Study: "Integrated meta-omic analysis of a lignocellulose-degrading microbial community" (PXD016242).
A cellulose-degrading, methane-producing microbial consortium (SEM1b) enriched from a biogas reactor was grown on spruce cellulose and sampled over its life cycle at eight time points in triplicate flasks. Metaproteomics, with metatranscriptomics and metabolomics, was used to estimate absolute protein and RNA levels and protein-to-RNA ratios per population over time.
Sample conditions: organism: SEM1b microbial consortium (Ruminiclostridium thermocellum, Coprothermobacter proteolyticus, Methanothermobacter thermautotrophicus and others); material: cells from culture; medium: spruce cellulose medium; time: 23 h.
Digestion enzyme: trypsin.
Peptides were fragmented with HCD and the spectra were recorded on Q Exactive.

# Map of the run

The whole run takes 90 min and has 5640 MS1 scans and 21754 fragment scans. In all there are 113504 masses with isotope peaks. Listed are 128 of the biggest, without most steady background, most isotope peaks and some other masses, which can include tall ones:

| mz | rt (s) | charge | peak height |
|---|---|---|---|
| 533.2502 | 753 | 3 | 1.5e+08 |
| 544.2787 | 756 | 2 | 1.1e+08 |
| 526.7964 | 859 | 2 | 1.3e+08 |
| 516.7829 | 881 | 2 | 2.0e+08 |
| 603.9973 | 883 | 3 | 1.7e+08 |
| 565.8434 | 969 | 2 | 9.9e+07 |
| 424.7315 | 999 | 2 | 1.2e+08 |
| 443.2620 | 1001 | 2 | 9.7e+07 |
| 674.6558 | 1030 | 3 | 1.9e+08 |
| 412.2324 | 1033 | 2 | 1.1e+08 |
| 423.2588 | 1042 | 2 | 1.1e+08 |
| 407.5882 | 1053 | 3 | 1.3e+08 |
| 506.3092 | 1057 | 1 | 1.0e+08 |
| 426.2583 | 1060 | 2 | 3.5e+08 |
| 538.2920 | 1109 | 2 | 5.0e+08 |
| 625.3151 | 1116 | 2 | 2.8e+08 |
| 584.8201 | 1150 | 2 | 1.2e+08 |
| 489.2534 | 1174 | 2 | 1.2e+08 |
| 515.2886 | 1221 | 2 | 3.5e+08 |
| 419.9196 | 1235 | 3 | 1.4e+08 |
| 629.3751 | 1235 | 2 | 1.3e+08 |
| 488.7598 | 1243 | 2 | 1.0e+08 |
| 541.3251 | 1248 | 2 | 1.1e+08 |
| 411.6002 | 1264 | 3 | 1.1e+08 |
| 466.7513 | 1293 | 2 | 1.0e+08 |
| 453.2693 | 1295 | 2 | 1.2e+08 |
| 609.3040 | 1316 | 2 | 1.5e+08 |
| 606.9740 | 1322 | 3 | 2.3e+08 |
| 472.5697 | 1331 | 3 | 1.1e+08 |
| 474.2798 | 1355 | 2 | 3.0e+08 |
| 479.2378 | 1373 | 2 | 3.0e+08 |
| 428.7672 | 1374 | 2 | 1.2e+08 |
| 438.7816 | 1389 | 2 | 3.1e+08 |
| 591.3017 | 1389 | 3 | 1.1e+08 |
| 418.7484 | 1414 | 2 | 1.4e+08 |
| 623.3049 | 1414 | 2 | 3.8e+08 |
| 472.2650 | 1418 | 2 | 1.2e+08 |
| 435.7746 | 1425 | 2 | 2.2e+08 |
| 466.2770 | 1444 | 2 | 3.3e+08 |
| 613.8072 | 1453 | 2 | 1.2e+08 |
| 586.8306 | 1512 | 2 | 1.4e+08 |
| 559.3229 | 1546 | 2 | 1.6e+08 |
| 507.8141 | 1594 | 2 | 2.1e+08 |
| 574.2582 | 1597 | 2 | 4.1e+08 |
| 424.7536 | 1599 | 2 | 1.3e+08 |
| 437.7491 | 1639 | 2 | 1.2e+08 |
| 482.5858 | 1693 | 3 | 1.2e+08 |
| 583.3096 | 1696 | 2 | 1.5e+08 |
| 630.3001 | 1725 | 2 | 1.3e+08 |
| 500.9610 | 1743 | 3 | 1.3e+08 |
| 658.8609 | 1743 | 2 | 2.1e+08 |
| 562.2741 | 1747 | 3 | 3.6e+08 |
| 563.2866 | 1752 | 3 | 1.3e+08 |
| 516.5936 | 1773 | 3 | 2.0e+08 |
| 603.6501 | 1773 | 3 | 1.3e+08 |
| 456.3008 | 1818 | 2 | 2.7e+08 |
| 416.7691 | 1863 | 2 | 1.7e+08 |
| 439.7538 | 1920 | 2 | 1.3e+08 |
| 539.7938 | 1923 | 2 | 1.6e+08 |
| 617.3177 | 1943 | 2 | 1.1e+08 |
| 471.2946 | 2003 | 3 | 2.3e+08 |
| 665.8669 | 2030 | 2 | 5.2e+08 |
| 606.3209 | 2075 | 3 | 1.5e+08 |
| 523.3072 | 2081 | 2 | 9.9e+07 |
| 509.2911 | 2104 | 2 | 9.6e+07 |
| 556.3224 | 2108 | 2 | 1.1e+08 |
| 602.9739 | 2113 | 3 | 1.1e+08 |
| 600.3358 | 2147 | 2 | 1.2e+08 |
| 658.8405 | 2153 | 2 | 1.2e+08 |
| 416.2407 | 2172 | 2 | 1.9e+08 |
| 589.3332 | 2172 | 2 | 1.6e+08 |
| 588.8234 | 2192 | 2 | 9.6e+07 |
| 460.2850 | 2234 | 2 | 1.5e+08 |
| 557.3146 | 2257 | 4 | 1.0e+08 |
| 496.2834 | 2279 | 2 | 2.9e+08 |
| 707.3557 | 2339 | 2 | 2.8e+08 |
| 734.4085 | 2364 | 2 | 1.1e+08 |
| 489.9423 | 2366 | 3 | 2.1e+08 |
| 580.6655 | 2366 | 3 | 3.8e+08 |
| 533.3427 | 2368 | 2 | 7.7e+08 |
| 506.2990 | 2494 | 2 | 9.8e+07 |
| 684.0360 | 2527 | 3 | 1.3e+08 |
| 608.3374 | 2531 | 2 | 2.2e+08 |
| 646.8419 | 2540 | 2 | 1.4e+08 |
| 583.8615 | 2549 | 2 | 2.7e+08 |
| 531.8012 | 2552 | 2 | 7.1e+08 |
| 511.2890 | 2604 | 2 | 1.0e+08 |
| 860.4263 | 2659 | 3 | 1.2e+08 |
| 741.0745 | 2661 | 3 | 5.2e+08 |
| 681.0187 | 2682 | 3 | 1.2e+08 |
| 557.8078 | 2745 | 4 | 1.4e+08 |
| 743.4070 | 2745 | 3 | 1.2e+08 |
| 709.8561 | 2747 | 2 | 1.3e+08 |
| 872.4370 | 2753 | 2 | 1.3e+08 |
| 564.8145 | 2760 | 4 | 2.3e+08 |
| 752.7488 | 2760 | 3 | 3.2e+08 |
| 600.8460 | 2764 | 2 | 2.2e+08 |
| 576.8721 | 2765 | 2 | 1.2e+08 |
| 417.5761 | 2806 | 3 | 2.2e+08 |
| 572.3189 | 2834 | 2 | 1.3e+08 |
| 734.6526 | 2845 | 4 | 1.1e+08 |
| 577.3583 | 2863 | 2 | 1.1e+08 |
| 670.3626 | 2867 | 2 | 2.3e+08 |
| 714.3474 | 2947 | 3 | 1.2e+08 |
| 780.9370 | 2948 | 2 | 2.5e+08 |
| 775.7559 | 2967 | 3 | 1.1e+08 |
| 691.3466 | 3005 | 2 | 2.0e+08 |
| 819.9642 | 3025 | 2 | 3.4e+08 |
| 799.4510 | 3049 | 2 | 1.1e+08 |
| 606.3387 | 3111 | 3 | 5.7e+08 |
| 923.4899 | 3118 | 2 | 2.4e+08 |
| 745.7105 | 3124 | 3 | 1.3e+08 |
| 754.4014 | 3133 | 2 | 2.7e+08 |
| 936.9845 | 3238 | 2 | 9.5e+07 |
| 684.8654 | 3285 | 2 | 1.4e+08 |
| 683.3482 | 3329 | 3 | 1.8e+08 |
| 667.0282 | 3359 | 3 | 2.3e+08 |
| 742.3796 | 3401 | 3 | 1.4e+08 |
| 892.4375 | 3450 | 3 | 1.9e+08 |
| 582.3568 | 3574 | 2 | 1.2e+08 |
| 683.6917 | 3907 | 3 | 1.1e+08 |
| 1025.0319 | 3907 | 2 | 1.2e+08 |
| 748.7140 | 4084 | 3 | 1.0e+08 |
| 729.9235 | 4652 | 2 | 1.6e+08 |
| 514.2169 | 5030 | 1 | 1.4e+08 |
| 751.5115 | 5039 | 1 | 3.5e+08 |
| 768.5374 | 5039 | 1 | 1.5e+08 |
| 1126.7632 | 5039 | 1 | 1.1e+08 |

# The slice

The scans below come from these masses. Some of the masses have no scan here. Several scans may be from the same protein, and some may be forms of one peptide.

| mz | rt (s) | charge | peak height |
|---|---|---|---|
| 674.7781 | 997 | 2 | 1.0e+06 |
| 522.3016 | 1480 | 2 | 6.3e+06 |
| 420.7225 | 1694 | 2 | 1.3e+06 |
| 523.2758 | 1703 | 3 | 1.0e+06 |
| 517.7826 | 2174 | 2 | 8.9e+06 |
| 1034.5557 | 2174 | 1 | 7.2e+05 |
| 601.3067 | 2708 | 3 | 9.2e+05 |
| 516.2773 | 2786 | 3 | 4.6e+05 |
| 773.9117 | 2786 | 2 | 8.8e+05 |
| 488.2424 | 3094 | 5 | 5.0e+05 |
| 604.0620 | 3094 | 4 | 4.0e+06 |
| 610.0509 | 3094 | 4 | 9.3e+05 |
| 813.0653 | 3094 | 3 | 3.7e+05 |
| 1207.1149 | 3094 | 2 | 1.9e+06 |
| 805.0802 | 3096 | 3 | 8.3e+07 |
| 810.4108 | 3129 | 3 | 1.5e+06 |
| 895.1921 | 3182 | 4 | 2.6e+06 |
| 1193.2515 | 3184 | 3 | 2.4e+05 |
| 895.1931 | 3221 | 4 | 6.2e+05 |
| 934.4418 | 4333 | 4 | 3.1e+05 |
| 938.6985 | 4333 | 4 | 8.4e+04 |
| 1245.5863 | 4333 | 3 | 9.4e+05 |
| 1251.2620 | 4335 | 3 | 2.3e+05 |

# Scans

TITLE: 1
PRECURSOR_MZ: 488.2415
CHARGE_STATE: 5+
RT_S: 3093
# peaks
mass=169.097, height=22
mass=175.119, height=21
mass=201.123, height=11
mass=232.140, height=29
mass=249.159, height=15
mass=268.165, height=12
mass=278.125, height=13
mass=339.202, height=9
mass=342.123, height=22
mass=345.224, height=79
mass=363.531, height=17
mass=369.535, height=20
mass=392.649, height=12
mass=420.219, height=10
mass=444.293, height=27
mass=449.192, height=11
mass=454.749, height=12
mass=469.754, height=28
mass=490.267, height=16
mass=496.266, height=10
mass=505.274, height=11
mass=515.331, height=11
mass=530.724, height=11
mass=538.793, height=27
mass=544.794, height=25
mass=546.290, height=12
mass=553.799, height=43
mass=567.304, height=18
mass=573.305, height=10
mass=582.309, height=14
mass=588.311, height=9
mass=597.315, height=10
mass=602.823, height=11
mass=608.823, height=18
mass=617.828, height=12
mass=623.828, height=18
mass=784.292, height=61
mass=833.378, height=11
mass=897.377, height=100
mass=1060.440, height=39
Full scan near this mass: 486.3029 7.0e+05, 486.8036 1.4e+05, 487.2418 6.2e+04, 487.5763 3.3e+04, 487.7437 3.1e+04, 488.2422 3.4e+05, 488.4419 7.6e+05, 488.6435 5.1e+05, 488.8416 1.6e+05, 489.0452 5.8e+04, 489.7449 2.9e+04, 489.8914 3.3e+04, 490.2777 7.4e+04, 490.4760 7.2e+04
Top hit: unassigned

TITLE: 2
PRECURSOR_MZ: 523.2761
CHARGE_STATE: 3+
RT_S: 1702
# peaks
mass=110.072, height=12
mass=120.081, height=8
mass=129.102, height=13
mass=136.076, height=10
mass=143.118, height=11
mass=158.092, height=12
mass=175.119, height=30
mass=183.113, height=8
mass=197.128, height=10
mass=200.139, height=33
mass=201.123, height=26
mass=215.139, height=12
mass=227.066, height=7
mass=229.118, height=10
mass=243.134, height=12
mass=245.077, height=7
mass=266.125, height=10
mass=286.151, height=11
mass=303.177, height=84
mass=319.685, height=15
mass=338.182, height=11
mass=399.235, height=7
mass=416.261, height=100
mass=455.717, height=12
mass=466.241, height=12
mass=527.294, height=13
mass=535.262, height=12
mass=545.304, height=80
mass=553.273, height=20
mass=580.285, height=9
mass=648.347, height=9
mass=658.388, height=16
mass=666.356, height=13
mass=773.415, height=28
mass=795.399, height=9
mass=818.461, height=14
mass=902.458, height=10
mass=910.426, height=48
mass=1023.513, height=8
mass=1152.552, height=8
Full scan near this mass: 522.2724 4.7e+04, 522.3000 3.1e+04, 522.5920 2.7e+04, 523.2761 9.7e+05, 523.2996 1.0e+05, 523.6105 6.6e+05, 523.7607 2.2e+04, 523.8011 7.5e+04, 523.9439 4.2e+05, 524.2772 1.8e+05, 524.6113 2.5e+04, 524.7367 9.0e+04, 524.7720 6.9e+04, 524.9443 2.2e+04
Top hit: LSHQSLEDLELGAR, 0.99
Peak assignments:
* 110.072 = immonium H
* 158.092 = y1-NH3
* 175.119 = y1
* 183.113 = b2-H2O
* 201.123 = b2
* 215.139 = internal LE-CO
* 227.066 = internal ED-H2O
* 229.118 = internal DL
* 243.134 = internal LE
* 245.077 = internal ED
* 266.125 = internal HQ
* 286.151 = y3-NH3
* 303.177 = y3
* 338.182 = b3
* 399.235 = y4-NH3
* 416.261 = y4
* 455.717 = b8²⁺
* 466.241 = b4
* 527.294 = y5-H2O
* 535.262 = b5-H2O
* 545.304 = y5
* 553.273 = b5
* 648.347 = b6-H2O
* 658.388 = y6
* 666.356 = b6
* 773.415 = y7
* 795.399 = b7
* 902.458 = y8
* 910.426 = b8
* 1023.513 = b9
* 1152.552 = b10

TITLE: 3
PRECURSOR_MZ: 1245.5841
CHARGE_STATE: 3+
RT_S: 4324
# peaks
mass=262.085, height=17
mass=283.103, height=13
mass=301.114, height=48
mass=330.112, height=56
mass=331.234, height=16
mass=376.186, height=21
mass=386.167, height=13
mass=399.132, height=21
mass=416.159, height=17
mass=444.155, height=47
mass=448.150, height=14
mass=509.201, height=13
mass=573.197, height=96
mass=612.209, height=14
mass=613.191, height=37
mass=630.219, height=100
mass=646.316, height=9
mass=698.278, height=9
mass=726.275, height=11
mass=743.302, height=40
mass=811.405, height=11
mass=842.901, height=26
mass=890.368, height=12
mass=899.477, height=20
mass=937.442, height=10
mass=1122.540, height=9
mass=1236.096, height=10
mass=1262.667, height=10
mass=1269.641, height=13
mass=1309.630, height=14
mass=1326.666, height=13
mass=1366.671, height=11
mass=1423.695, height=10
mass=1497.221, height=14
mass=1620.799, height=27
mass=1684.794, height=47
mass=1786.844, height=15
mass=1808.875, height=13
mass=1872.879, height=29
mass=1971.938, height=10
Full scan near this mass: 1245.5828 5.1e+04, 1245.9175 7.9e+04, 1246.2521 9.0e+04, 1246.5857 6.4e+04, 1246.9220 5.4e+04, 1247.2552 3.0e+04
Top hit: (-17.03)-QAM(+15.99)NEGLFDIFIDAGAAVSTPTC(+57.02)GPC(+57.02)LGGHM(+15.99)GILAK, 0.90
Peak assignments:
* 262.085 = internal M(+15.99)N
* 283.103 = internal NEG-H2O
* 301.114 = internal NEG
* 330.112 = b3
* 331.234 = y3
* 376.186 = internal LFD
* 416.159 = a4
* 444.155 = b4
* 448.150 = internal M(+15.99)NEG
* 509.201 = b5-CH4SO
* 573.197 = b5
* 612.209 = b6-H2O
* 613.191 = b6-NH3
* 630.219 = b6
* 726.275 = b7-NH3
* 743.302 = b7
* 842.901 = y16²⁺
* 890.368 = b8
* 899.477 = y9
* 1262.667 = y13-CH4SO
* 1269.641 = y12
* 1309.630 = y13-NH3
* 1326.666 = y13
* 1620.799 = y16-CH4SO
* 1684.794 = y16
* 1808.875 = y18-CH4SO
* 1872.879 = y18
* 1971.938 = y19

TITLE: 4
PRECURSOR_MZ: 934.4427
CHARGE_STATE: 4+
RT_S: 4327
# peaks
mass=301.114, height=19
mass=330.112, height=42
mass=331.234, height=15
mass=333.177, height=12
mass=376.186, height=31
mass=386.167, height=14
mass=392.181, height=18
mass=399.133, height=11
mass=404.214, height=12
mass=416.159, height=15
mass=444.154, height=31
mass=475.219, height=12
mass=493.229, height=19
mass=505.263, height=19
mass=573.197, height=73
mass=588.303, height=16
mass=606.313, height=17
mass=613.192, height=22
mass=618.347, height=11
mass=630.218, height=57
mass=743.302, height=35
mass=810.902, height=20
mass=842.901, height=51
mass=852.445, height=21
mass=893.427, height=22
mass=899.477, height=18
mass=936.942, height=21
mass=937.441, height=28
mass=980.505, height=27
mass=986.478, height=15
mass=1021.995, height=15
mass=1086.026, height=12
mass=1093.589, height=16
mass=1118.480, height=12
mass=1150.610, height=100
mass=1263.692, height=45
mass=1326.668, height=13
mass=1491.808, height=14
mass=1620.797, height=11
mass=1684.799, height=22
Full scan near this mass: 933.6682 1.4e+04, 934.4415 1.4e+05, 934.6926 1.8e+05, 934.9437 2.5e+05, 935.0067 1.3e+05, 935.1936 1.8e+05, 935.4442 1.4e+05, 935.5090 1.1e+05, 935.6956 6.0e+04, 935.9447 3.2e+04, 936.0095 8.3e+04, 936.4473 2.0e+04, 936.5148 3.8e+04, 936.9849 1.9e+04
Same neutral mass as scan 3, at another charge and at about the same time. Recurring here: that scan's b5, b6, b7, y3, y9, y13, y16 and y16²⁺.
Top hit: (-17.03)-QAM(+15.99)NEGLFDIFIDAGAAVSTPTC(+57.02)GPC(+57.02)LGGHM(+15.99)GILAK, 0.90
Peak assignments:
* 301.114 = internal NEG
* 330.112 = b3
* 331.234 = y3
* 376.186 = internal LFD
* 416.159 = a4
* 444.154 = b4
* 573.197 = b5
* 613.192 = b6-NH3
* 630.218 = b6
* 743.302 = b7
* 810.902 = y16-CH4SO²⁺
* 842.901 = y16²⁺
* 893.427 = y17²⁺
* 899.477 = y9
* 936.942 = y18²⁺
* 937.441 = y18²⁺ iso1
* 986.478 = y19²⁺
* 1021.995 = y20²⁺
* 1086.026 = y22²⁺
* 1118.480 = b10
* 1326.668 = y13
* 1620.797 = y16-CH4SO
* 1684.799 = y16
Likely also present: TLYDLLGLQSFLTAGEK [z=2] - y3 333.177, y4 404.214, b4 493.229, y5 505.263, b5 606.313, y6 618.347, y8 852.445, y9 980.505, y10 1093.589, y11 1150.610, y12 1263.692, y14 1491.808

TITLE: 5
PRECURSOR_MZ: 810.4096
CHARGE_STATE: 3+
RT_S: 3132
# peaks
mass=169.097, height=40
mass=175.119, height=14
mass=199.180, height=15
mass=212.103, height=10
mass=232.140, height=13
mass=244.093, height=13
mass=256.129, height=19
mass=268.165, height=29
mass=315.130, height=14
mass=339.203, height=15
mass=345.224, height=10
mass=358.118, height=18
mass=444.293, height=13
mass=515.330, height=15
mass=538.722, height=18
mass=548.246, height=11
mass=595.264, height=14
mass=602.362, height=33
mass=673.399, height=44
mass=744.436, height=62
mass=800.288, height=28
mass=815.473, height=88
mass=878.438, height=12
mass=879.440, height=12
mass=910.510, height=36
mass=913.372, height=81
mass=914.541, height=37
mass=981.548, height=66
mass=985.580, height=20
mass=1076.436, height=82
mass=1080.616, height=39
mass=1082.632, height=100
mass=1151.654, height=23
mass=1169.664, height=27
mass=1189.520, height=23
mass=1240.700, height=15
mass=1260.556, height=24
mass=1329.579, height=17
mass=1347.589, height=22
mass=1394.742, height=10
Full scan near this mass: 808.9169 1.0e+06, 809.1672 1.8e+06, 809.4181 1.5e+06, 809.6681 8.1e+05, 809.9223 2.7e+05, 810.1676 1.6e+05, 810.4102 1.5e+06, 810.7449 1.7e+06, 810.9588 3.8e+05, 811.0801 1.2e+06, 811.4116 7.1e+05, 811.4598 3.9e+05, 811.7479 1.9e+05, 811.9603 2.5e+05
Top hit: M(+31.99)GHPESEIYLASPAVAAASAVLGR, 0.85
Peak assignments:
* 169.097 = internal PA
* 175.119 = y1
* 232.140 = y2
* 256.129 = internal ASP
* 268.165 = internal PAV
* 339.203 = internal PAVA
* 345.224 = y3
* 358.118 = b3
* 444.293 = y4
* 515.330 = y5
* 538.722 = b9²⁺
* 595.264 = b10²⁺
* 602.362 = y6
* 673.399 = y7
* 744.436 = y8
* 800.288 = b7
* 815.473 = y9
* 913.372 = b8
* 914.541 = y10
* 985.580 = y11
* 1076.436 = b9
* 1082.632 = y12
* 1151.654 = y13-H2O
* 1169.664 = y13
* 1189.520 = b10
* 1240.700 = y14
* 1260.556 = b11
* 1329.579 = b12-H2O
* 1347.589 = b12

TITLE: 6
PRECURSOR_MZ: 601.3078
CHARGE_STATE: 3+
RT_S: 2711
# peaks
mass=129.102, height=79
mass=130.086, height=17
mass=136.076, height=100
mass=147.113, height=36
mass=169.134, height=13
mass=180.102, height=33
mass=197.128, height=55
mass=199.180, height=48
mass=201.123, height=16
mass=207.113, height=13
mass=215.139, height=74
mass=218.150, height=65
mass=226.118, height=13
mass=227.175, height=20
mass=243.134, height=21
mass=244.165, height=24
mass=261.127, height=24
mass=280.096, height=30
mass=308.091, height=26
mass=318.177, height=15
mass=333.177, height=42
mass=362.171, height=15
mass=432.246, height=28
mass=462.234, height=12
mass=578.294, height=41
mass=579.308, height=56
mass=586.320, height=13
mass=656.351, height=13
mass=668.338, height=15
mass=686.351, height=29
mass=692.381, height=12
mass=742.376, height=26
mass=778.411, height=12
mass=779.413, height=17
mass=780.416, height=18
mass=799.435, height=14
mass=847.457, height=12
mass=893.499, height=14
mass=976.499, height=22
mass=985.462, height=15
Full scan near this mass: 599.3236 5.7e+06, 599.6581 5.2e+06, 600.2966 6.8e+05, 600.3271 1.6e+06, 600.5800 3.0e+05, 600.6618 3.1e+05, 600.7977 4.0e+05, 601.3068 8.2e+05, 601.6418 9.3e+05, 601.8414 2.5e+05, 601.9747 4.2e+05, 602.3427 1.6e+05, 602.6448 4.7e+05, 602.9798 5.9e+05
Top hit: ELADKFINEYFVDAK, 0.99
Peak assignments:
* 129.102 = y1-H2O
* 130.086 = y1-NH3
* 136.076 = immonium Y
* 147.113 = y1
* 201.123 = y2-NH3
* 215.139 = a2
* 218.150 = y2
* 243.134 = b2
* 333.177 = y3
* 362.171 = internal FVD
* 432.246 = y4
* 462.234 = internal ADKF
* 579.308 = y5
* 686.351 = b6-H2O
* 742.376 = y6
* 799.435 = b7-H2O
* 985.462 = y8

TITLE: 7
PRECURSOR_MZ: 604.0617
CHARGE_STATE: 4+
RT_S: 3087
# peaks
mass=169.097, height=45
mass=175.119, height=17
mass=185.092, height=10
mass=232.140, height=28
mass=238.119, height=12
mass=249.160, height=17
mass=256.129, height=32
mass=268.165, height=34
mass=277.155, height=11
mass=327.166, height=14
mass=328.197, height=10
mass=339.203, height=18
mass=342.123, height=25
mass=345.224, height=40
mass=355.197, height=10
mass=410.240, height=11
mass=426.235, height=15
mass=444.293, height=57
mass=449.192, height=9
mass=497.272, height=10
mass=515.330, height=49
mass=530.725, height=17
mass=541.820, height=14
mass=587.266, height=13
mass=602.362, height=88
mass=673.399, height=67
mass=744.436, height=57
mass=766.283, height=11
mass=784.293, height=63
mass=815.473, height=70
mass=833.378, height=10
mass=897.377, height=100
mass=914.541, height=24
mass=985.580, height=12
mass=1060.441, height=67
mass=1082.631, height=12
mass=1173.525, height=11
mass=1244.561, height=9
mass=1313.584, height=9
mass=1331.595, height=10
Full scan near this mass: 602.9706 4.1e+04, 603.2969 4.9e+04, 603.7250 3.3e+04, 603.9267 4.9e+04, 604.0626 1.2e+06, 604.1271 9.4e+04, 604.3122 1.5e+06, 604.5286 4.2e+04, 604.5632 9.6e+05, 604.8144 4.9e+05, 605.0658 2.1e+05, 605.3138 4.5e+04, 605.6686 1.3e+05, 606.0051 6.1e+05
Compared with scan 5, this peptide measures about 15.99 Da lighter. Shared peaks include that scan's y5, y6, y7, y8, y9, y10, y11 and y12. Shifted by that mass, divided by the ion's charge: scan 5's b3 to 342.123, b7 to 784.293, b8 to 897.377, b9 to 1060.441, b9²⁺ to 530.725.
Top hit: M(+15.99)GHPESEIYLASPAVAAASAVLGR, 0.98
Peak assignments:
* 169.097 = internal PA
* 175.119 = y1
* 185.092 = internal SP
* 232.140 = y2
* 238.119 = internal ASP-H2O
* 249.160 = internal IY-CO
* 256.129 = internal ASP
* 268.165 = internal PAV
* 277.155 = internal IY
* 327.166 = internal ASPA
* 328.197 = y3-NH3
* 339.203 = internal PAVA
* 342.123 = b3
* 345.224 = y3
* 355.197 = internal SPAV
* 410.240 = internal PAVAA
* 444.293 = y4
* 449.192 = b8²⁺
* 515.330 = y5
* 530.725 = b9²⁺
* 541.820 = y12²⁺
* 587.266 = b10²⁺
* 602.362 = y6
* 673.399 = y7
* 744.436 = y8
* 766.283 = b7-H2O
* 784.293 = b7
* 815.473 = y9
* 833.378 = b8-CH4SO
* 897.377 = b8
* 914.541 = y10
* 985.580 = y11
* 1060.441 = b9
* 1082.631 = y12
* 1173.525 = b10
* 1244.561 = b11
* 1313.584 = b12-H2O
* 1331.595 = b12

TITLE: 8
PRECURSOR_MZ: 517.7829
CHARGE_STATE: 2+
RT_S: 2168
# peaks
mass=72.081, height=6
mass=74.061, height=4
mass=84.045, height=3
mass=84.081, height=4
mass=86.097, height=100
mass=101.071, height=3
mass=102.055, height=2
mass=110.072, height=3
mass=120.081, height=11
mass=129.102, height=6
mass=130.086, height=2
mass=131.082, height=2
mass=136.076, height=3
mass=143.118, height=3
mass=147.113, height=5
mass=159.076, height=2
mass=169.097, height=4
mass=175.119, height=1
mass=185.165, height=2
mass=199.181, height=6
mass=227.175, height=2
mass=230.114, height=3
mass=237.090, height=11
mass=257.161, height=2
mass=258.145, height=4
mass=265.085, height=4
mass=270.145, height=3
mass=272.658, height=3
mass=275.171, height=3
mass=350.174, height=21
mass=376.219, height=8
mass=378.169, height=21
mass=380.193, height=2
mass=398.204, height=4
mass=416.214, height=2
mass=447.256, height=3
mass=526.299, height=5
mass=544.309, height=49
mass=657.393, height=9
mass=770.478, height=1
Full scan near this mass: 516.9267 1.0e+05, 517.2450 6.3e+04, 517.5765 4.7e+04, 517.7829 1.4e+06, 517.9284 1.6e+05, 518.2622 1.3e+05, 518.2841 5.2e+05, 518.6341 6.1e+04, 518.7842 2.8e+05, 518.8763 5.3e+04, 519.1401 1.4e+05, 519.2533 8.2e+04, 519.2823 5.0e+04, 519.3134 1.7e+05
Top hit: C(+47.98)IIIPATQK, 0.85
Peak assignments:
* 74.061 = immonium T
* 84.045 = immonium Q-NH3
* 84.081 = immonium K-NH3
* 86.097 = immonium L/I
* 101.071 = immonium Q
* 129.102 = y1-H2O
* 130.086 = y1-NH3
* 147.113 = y1
* 169.097 = internal PA
* 199.181 = internal II-CO
* 227.175 = internal II
* 230.114 = internal TQ
* 237.090 = a2
* 257.161 = y2-H2O
* 258.145 = y2-NH3
* 265.085 = b2
* 270.145 = internal PAT
* 272.658 = y5²⁺
* 275.171 = y2
* 350.174 = a3
* 376.219 = y3
* 378.169 = b3
* 398.204 = internal PATQ
* 447.256 = y4
* 526.299 = y5-H2O
* 544.309 = y5
* 657.393 = y6
* 770.478 = y7

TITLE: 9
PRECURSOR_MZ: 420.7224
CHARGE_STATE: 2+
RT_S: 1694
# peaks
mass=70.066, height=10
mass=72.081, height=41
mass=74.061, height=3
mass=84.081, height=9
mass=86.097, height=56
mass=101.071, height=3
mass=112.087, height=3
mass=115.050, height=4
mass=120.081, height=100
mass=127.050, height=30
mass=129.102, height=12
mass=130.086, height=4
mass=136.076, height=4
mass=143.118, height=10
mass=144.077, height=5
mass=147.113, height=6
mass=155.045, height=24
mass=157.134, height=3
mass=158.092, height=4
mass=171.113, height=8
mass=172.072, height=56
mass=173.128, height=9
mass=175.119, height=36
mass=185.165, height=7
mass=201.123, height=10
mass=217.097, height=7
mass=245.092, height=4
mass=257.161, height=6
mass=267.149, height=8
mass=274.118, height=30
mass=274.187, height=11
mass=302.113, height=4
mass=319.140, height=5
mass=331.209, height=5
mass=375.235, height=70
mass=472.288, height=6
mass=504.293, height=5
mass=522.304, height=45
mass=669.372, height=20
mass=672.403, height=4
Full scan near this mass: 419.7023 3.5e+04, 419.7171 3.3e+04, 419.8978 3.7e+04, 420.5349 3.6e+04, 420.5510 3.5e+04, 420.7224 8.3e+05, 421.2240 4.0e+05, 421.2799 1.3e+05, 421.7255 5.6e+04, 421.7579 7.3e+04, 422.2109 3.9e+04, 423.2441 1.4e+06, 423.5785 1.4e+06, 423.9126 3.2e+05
Top hit: GNFFTVR, 0.99
Peak assignments:
* 72.081 = immonium V
* 74.061 = immonium T
* 112.087 = immonium R-NH3
* 120.081 = immonium F
* 144.077 = a2
* 155.045 = b2-NH3
* 158.092 = y1-NH3
* 172.072 = b2
* 173.128 = internal TV-CO
* 175.119 = y1
* 201.123 = internal TV
* 257.161 = y2-NH3
* 274.187 = y2
* 302.113 = b3-NH3
* 319.140 = b3
* 375.235 = y3
* 504.293 = y4-H2O
* 522.304 = y4
* 669.372 = y5

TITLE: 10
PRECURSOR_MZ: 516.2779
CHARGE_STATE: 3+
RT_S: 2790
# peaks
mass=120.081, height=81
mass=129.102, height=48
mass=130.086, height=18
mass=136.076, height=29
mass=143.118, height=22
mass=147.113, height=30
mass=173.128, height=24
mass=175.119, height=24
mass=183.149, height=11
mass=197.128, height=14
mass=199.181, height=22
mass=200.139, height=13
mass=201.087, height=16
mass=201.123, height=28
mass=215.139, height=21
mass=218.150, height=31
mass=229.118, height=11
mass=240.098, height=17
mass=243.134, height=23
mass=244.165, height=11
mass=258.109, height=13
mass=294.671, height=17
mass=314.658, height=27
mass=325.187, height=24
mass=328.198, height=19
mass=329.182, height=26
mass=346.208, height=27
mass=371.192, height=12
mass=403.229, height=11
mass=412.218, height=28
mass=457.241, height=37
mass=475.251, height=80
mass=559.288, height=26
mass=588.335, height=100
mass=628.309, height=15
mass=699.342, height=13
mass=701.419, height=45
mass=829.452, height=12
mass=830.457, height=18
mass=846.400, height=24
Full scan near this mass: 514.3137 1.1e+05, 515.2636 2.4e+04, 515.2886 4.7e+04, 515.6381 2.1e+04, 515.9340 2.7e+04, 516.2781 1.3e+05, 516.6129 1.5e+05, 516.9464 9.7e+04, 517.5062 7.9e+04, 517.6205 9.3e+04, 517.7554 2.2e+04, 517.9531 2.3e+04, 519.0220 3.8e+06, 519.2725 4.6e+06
Top hit: SPINFSAELLEQAK, 0.99
Peak assignments:
* 120.081 = immonium F
* 129.102 = y1-H2O
* 130.086 = y1-NH3
* 147.113 = y1
* 200.139 = y2-H2O
* 201.087 = internal AE
* 201.123 = y2-NH3
* 215.139 = internal EL-CO
* 218.150 = y2
* 240.098 = internal EQ-H2O
* 243.134 = internal EL
* 258.109 = internal EQ
* 294.671 = y5²⁺
* 325.187 = internal PIN
* 328.198 = y3-H2O
* 329.182 = y3-NH3
* 346.208 = y3
* 371.192 = internal LEQ
* 412.218 = b4
* 457.241 = y4-H2O
* 475.251 = y4
* 559.288 = b5
* 588.335 = y5
* 628.309 = b6-H2O
* 699.342 = b7-H2O
* 701.419 = y6
* 830.457 = y7
* 846.400 = b8

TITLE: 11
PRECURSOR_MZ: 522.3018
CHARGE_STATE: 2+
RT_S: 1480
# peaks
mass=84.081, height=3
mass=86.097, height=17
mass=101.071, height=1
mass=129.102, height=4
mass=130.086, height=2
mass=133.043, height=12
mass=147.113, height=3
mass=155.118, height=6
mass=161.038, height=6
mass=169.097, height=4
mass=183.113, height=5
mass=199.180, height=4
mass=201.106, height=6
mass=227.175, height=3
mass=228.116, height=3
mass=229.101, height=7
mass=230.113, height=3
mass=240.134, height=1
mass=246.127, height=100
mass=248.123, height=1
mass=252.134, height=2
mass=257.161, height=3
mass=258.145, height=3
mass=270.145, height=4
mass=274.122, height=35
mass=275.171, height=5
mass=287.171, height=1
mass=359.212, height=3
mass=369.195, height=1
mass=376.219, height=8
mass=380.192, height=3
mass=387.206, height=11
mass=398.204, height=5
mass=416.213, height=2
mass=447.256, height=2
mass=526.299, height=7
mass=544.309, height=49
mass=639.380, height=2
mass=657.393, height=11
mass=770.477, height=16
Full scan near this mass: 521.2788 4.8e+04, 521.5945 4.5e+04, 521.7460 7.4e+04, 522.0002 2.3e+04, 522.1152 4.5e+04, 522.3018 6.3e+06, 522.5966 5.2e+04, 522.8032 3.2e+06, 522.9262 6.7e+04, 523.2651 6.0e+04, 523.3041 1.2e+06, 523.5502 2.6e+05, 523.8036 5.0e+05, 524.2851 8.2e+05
Compared with scan 8, the neutral mass is about 9.04 Da heavier. Shared peaks include that scan's y1, y2, y3, y4, y5, y6 and y7. Moved by the same mass: scan 8's b2 to 274.122, b3 to 387.206.
Top hit: C(+57.02)IIIPATQK, 0.99
Peak assignments:
* 84.081 = immonium K-NH3
* 86.097 = immonium L/I
* 101.071 = immonium Q
* 129.102 = y1-H2O
* 130.086 = y1-NH3
* 133.043 = a1
* 147.113 = y1
* 169.097 = internal PA
* 199.180 = internal II-CO
* 227.175 = internal II
* 230.113 = internal TQ
* 246.127 = a2
* 252.134 = internal PAT-H2O
* 257.161 = y2-H2O
* 258.145 = y2-NH3
* 270.145 = internal PAT
* 274.122 = b2
* 275.171 = y2
* 359.212 = a3
* 369.195 = b3-H2O
* 376.219 = y3
* 387.206 = b3
* 398.204 = internal PATQ
* 447.256 = y4
* 526.299 = y5-H2O
* 544.309 = y5
* 639.380 = y6-H2O
* 657.393 = y6
* 770.477 = y7

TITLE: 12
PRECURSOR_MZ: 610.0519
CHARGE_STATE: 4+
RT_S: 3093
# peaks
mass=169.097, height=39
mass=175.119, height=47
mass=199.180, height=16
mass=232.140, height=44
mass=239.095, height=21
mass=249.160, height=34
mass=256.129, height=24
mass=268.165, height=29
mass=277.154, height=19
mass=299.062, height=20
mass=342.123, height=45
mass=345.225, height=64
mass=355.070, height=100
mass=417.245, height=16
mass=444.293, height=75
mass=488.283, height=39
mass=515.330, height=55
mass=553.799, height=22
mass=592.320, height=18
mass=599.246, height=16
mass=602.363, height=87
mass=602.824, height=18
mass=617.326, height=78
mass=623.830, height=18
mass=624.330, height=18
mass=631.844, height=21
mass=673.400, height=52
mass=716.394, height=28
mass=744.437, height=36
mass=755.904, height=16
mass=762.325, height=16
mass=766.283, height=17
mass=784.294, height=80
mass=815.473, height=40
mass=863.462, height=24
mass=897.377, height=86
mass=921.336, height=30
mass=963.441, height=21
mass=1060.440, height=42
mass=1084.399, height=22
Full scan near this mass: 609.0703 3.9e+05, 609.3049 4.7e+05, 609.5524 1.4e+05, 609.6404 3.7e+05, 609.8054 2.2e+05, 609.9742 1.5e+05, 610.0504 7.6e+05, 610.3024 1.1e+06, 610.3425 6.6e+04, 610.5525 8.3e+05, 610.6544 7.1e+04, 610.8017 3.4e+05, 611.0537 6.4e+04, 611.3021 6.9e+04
Relative to scan 7, the neutral mass is about 23.96 Da heavier. Recurring here: scan 7's y2, y3, y4, y5, y6, y7, y8 and y9. Shifted by that mass, divided by the ion's charge: that scan's b8 to 921.336, b9 to 1084.399, b10²⁺ to 599.246.
Top hit: M(+15.99)GHPESEIYLASPAVAAASAVLGR with an aluminium ion in place of three protons (+23.958 Da); the site is not settled, 0.85
Peak assignments:
* 169.097 = internal PA
* 175.119 = y1
* 232.140 = y2
* 249.160 = internal IY-CO
* 256.129 = internal ASP
* 268.165 = internal PAV
* 277.154 = internal IY
* 342.123 = b3
* 345.225 = y3
* 444.293 = y4
* 515.330 = y5
* 599.246 = b10²⁺
* 602.363 = y6
* 673.400 = y7
* 744.437 = y8
* 762.325 = b14²⁺
* 815.473 = y9
* 921.336 = b8
* 1084.399 = b9

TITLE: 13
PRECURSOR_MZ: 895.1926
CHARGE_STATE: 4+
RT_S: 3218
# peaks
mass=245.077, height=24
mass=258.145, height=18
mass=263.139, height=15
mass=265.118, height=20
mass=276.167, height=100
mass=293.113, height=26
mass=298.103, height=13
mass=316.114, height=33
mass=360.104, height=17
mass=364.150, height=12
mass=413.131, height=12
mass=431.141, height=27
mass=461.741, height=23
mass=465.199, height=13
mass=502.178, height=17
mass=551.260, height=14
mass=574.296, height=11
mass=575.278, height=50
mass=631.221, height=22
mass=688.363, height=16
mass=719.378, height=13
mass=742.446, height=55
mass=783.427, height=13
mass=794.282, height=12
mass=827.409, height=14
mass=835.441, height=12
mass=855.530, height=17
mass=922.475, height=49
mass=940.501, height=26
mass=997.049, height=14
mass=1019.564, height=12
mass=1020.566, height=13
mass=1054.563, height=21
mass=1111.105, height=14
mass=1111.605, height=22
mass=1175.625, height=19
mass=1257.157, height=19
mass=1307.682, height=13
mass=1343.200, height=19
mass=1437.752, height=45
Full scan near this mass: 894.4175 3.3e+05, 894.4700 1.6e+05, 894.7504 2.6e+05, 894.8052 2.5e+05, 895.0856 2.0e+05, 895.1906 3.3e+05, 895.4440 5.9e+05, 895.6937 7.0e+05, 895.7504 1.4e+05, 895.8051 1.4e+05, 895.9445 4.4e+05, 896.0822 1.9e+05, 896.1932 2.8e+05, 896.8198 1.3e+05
Top hit: ADEDAEYVATYEIDLSQVKPTVAFPHLPSN(+0.98)TR, 0.98
Peak assignments:
* 245.077 = internal DE
* 263.139 = internal YV
* 265.118 = internal TY
* 276.167 = y2
* 293.113 = internal EY
* 298.103 = b3-H2O
* 316.114 = b3
* 360.104 = internal DED
* 364.150 = internal AEY
* 413.131 = b4-H2O
* 431.141 = b4
* 461.741 = y8²⁺
* 465.199 = internal ATYE
* 502.178 = b5
* 575.278 = y5
* 631.221 = b6
* 688.363 = y6
* 719.378 = y13²⁺
* 783.427 = y14²⁺
* 794.282 = b7
* 922.475 = y8
* 940.501 = y17²⁺
* 997.049 = y18²⁺
* 1054.563 = y19²⁺
* 1111.105 = y20²⁺
* 1111.605 = y20²⁺ iso1
* 1175.625 = y21²⁺
* 1257.157 = y22²⁺
* 1307.682 = y23²⁺
* 1343.200 = y24²⁺
* 1437.752 = y13

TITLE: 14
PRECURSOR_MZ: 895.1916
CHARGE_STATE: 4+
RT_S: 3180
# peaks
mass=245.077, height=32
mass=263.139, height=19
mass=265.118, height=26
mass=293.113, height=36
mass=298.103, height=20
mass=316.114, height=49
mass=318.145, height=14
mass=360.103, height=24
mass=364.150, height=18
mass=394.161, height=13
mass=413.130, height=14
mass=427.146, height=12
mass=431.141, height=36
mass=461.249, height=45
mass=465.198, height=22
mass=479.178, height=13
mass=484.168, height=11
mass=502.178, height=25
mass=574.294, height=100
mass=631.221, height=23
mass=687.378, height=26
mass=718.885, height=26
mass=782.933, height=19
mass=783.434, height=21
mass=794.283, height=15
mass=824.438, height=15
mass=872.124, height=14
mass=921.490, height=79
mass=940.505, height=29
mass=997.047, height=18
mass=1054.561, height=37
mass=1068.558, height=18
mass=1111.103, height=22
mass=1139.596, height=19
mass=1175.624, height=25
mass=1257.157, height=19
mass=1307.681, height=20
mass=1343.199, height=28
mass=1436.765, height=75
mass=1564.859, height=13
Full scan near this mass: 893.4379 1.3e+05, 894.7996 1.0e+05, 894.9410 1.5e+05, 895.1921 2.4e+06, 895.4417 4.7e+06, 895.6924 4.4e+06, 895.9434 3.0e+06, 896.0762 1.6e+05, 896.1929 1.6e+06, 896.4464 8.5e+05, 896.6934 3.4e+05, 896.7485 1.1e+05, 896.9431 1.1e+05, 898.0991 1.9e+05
Same precursor as scan 13. A modification may sit on another residue here, which would move the fragments between the two sites. Shared peaks include that scan's y17²⁺, y18²⁺, y19²⁺, y20²⁺, y21²⁺, y22²⁺, y23²⁺ and y24²⁺.
Top hit: ADEDAEYVATYEIDLSQ(+0.98)VKPTVAFPHLPSNTR, 0.95
Peak assignments:
* 245.077 = internal DE
* 263.139 = internal YV
* 265.118 = internal TY
* 293.113 = internal EY
* 298.103 = b3-H2O
* 316.114 = b3
* 360.103 = internal DED
* 364.150 = internal AEY
* 394.161 = internal TYE
* 413.130 = b4-H2O
* 431.141 = b4
* 461.249 = y8²⁺
* 465.198 = internal ATYE
* 479.178 = internal DAEY
* 484.168 = b5-H2O
* 502.178 = b5
* 574.294 = y5
* 631.221 = b6
* 687.378 = y6
* 718.885 = y13²⁺
* 782.933 = y14²⁺
* 783.434 = y14²⁺ iso1
* 794.283 = b7
* 824.438 = y7
* 872.124 = y23³⁺
* 921.490 = y8
* 940.505 = y17²⁺
* 997.047 = y18²⁺
* 1054.561 = y19²⁺
* 1068.558 = y9
* 1111.103 = y20²⁺
* 1139.596 = y10
* 1175.624 = y21²⁺
* 1257.157 = y22²⁺
* 1307.681 = y23²⁺
* 1343.199 = y24²⁺
* 1436.765 = y13
* 1564.859 = y14

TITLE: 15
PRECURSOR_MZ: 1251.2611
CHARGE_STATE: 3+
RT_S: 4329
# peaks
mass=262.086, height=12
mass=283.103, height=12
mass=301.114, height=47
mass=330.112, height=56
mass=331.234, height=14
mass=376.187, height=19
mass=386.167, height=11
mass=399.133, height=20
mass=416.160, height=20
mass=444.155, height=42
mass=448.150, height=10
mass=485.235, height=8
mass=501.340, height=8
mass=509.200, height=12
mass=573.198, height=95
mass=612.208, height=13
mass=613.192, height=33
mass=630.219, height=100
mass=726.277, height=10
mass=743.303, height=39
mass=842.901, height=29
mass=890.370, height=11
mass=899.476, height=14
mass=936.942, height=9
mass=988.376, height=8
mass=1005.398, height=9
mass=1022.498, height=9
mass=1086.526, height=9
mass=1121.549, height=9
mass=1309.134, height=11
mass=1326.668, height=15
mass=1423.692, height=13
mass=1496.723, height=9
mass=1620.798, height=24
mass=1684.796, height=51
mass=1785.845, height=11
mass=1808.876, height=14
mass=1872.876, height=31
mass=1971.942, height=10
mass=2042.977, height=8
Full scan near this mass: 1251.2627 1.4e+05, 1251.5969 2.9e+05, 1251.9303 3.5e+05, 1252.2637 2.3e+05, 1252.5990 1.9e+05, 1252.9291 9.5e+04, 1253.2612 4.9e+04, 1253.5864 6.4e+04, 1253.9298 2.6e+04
Compared with scan 4, this peptide measures about 17.02 Da heavier. The peaks in common include that scan's y3, y9, y13, y16, y16²⁺ and y18²⁺.
Top hit: QAM(+15.99)NEGLFDIFIDAGAAVSTPTC(+57.02)GPC(+57.02)LGGHM(+15.99)GILAK, 0.90
Peak assignments:
* 262.086 = internal M(+15.99)N
* 283.103 = internal NEG-H2O
* 301.114 = internal NEG
* 330.112 = b3-NH3
* 331.234 = y3
* 376.187 = internal LFD
* 416.160 = internal PTC(+57.02)G
* 444.155 = b4-NH3
* 448.150 = internal M(+15.99)NEG
* 501.340 = y5
* 573.198 = b5-NH3
* 630.219 = b6-NH3
* 743.303 = b7-NH3
* 842.901 = y16²⁺
* 890.370 = b8-NH3
* 899.476 = y9
* 936.942 = y18²⁺
* 1005.398 = b9-NH3
* 1121.549 = y23²⁺
* 1309.134 = y26²⁺
* 1326.668 = y13
* 1496.723 = y29²⁺
* 1620.798 = y16-CH4SO
* 1684.796 = y16
* 1785.845 = y17
* 1808.876 = y18-CH4SO
* 1872.876 = y18
* 1971.942 = y19
* 2042.977 = y20

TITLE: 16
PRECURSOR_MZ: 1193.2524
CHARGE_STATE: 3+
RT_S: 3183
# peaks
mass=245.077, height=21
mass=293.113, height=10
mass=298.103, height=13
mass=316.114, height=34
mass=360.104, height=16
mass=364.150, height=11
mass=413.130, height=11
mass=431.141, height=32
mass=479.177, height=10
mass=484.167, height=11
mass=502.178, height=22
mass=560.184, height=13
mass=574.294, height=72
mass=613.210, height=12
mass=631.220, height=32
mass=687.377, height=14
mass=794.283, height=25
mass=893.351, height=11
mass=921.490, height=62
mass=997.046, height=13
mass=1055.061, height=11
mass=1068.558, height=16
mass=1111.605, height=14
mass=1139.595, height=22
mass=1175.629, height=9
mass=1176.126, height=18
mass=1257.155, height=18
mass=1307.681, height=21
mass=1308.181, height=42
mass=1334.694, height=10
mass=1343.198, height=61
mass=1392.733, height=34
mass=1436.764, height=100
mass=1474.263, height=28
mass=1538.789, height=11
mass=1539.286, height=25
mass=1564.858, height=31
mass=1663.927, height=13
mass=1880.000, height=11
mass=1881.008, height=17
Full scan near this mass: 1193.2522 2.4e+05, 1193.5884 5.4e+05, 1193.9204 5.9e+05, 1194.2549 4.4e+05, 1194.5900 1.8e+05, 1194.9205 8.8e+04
Same neutral mass as scan 14, in a different charge state and at about the same time. Recurring here: that scan's y10, y13, y14, y18²⁺, y21²⁺, y22²⁺, y23²⁺ and y24²⁺.
Top hit: ADEDAEYVATYEIDLSQ(+0.98)VKPTVAFPHLPSNTR, 0.95
Peak assignments:
* 245.077 = internal DE
* 293.113 = internal EY
* 298.103 = b3-H2O
* 316.114 = b3
* 360.104 = internal DED
* 364.150 = internal AEY
* 413.130 = b4-H2O
* 431.141 = b4
* 479.177 = internal DAEY
* 484.167 = b5-H2O
* 502.178 = b5
* 574.294 = y5
* 613.210 = b6-H2O
* 631.220 = b6
* 687.377 = y6
* 794.283 = b7
* 893.351 = b8
* 921.490 = y8
* 997.046 = y18²⁺
* 1068.558 = y9
* 1139.595 = y10
* 1175.629 = y21²⁺
* 1176.126 = y21²⁺ iso1
* 1257.155 = y22²⁺
* 1307.681 = y23²⁺
* 1308.181 = y23²⁺ iso1
* 1334.694 = y24-NH3²⁺
* 1343.198 = y24²⁺
* 1392.733 = y25²⁺
* 1436.764 = y13
* 1474.263 = y26²⁺
* 1538.789 = y27²⁺
* 1539.286 = y27²⁺ iso1
* 1564.858 = y14
* 1663.927 = y15
* 1880.000 = y17
* 1881.008 = y17 iso1

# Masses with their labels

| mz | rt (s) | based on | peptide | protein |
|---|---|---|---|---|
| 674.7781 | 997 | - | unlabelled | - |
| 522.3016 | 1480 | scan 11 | C(+57.02)IIIPATQK | leuC |
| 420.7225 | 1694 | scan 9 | GNFFTVR | cysS |
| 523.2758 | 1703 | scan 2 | LSHQSLEDLELGAR | cysS |
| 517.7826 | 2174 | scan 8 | C(+47.98)IIIPATQK | leuC |
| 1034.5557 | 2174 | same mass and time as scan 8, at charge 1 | C(+47.98)IIIPATQK | leuC |
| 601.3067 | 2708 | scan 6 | ELADKFINEYFVDAK | cysS |
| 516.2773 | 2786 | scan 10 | SPINFSAELLEQAK | cysS |
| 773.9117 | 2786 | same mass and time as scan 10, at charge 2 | SPINFSAELLEQAK | cysS |
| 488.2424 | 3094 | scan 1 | unlabelled | - |
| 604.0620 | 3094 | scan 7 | M(+15.99)GHPESEIYLASPAVAAASAVLGR | leuC |
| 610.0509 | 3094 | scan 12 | M(+15.99)GHPESEIYLASPAVAAASAVLGR with an aluminium ion in place of three protons (+23.958 Da) (unlocalised) | leuC |
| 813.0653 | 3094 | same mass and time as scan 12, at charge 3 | M(+15.99)GHPESEIYLASPAVAAASAVLGR plus an aluminium ion in place of three protons (+23.958 Da), site not determined | leuC |
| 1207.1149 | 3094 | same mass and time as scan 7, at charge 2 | M(+15.99)GHPESEIYLASPAVAAASAVLGR | leuC |
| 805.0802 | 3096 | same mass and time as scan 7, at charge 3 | M(+15.99)GHPESEIYLASPAVAAASAVLGR | leuC |
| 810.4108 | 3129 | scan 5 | M(+31.99)GHPESEIYLASPAVAAASAVLGR | leuC |
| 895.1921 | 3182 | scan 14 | ADEDAEYVATYEIDLSQ(+0.98)VKPTVAFPHLPSNTR | leuC |
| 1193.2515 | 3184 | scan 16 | ADEDAEYVATYEIDLSQ(+0.98)VKPTVAFPHLPSNTR | leuC |
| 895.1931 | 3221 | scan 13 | ADEDAEYVATYEIDLSQVKPTVAFPHLPSN(+0.98)TR | leuC |
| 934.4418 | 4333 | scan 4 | (-17.03)-QAM(+15.99)NEGLFDIFIDAGAAVSTPTC(+57.02)GPC(+57.02)LGGHM(+15.99)GILAK | leuC |
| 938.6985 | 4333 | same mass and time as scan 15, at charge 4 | QAM(+15.99)NEGLFDIFIDAGAAVSTPTC(+57.02)GPC(+57.02)LGGHM(+15.99)GILAK | leuC |
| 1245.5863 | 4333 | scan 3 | (-17.03)-QAM(+15.99)NEGLFDIFIDAGAAVSTPTC(+57.02)GPC(+57.02)LGGHM(+15.99)GILAK | leuC |
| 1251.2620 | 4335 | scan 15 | QAM(+15.99)NEGLFDIFIDAGAAVSTPTC(+57.02)GPC(+57.02)LGGHM(+15.99)GILAK | leuC |

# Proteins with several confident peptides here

- Scans 2, 6, 9 and 10: 4 peptides of Cysteine--tRNA ligase (cysS, A3DH43, Acetivibrio thermocellus). These scans cover residues 86-100, 153-166, 270-276 and 298-311 of its 468 residues.
- Scans 3, 4, 5, 7, 8, 11, 12, 13, 14, 15 and 16: 4 peptides of 3-isopropylmalate dehydratase large subunit (leuC, A3DHI4, Acetivibrio thermocellus). These scans cover residues 251-282, 326-334, 338-373 and 389-412 of its 419 residues.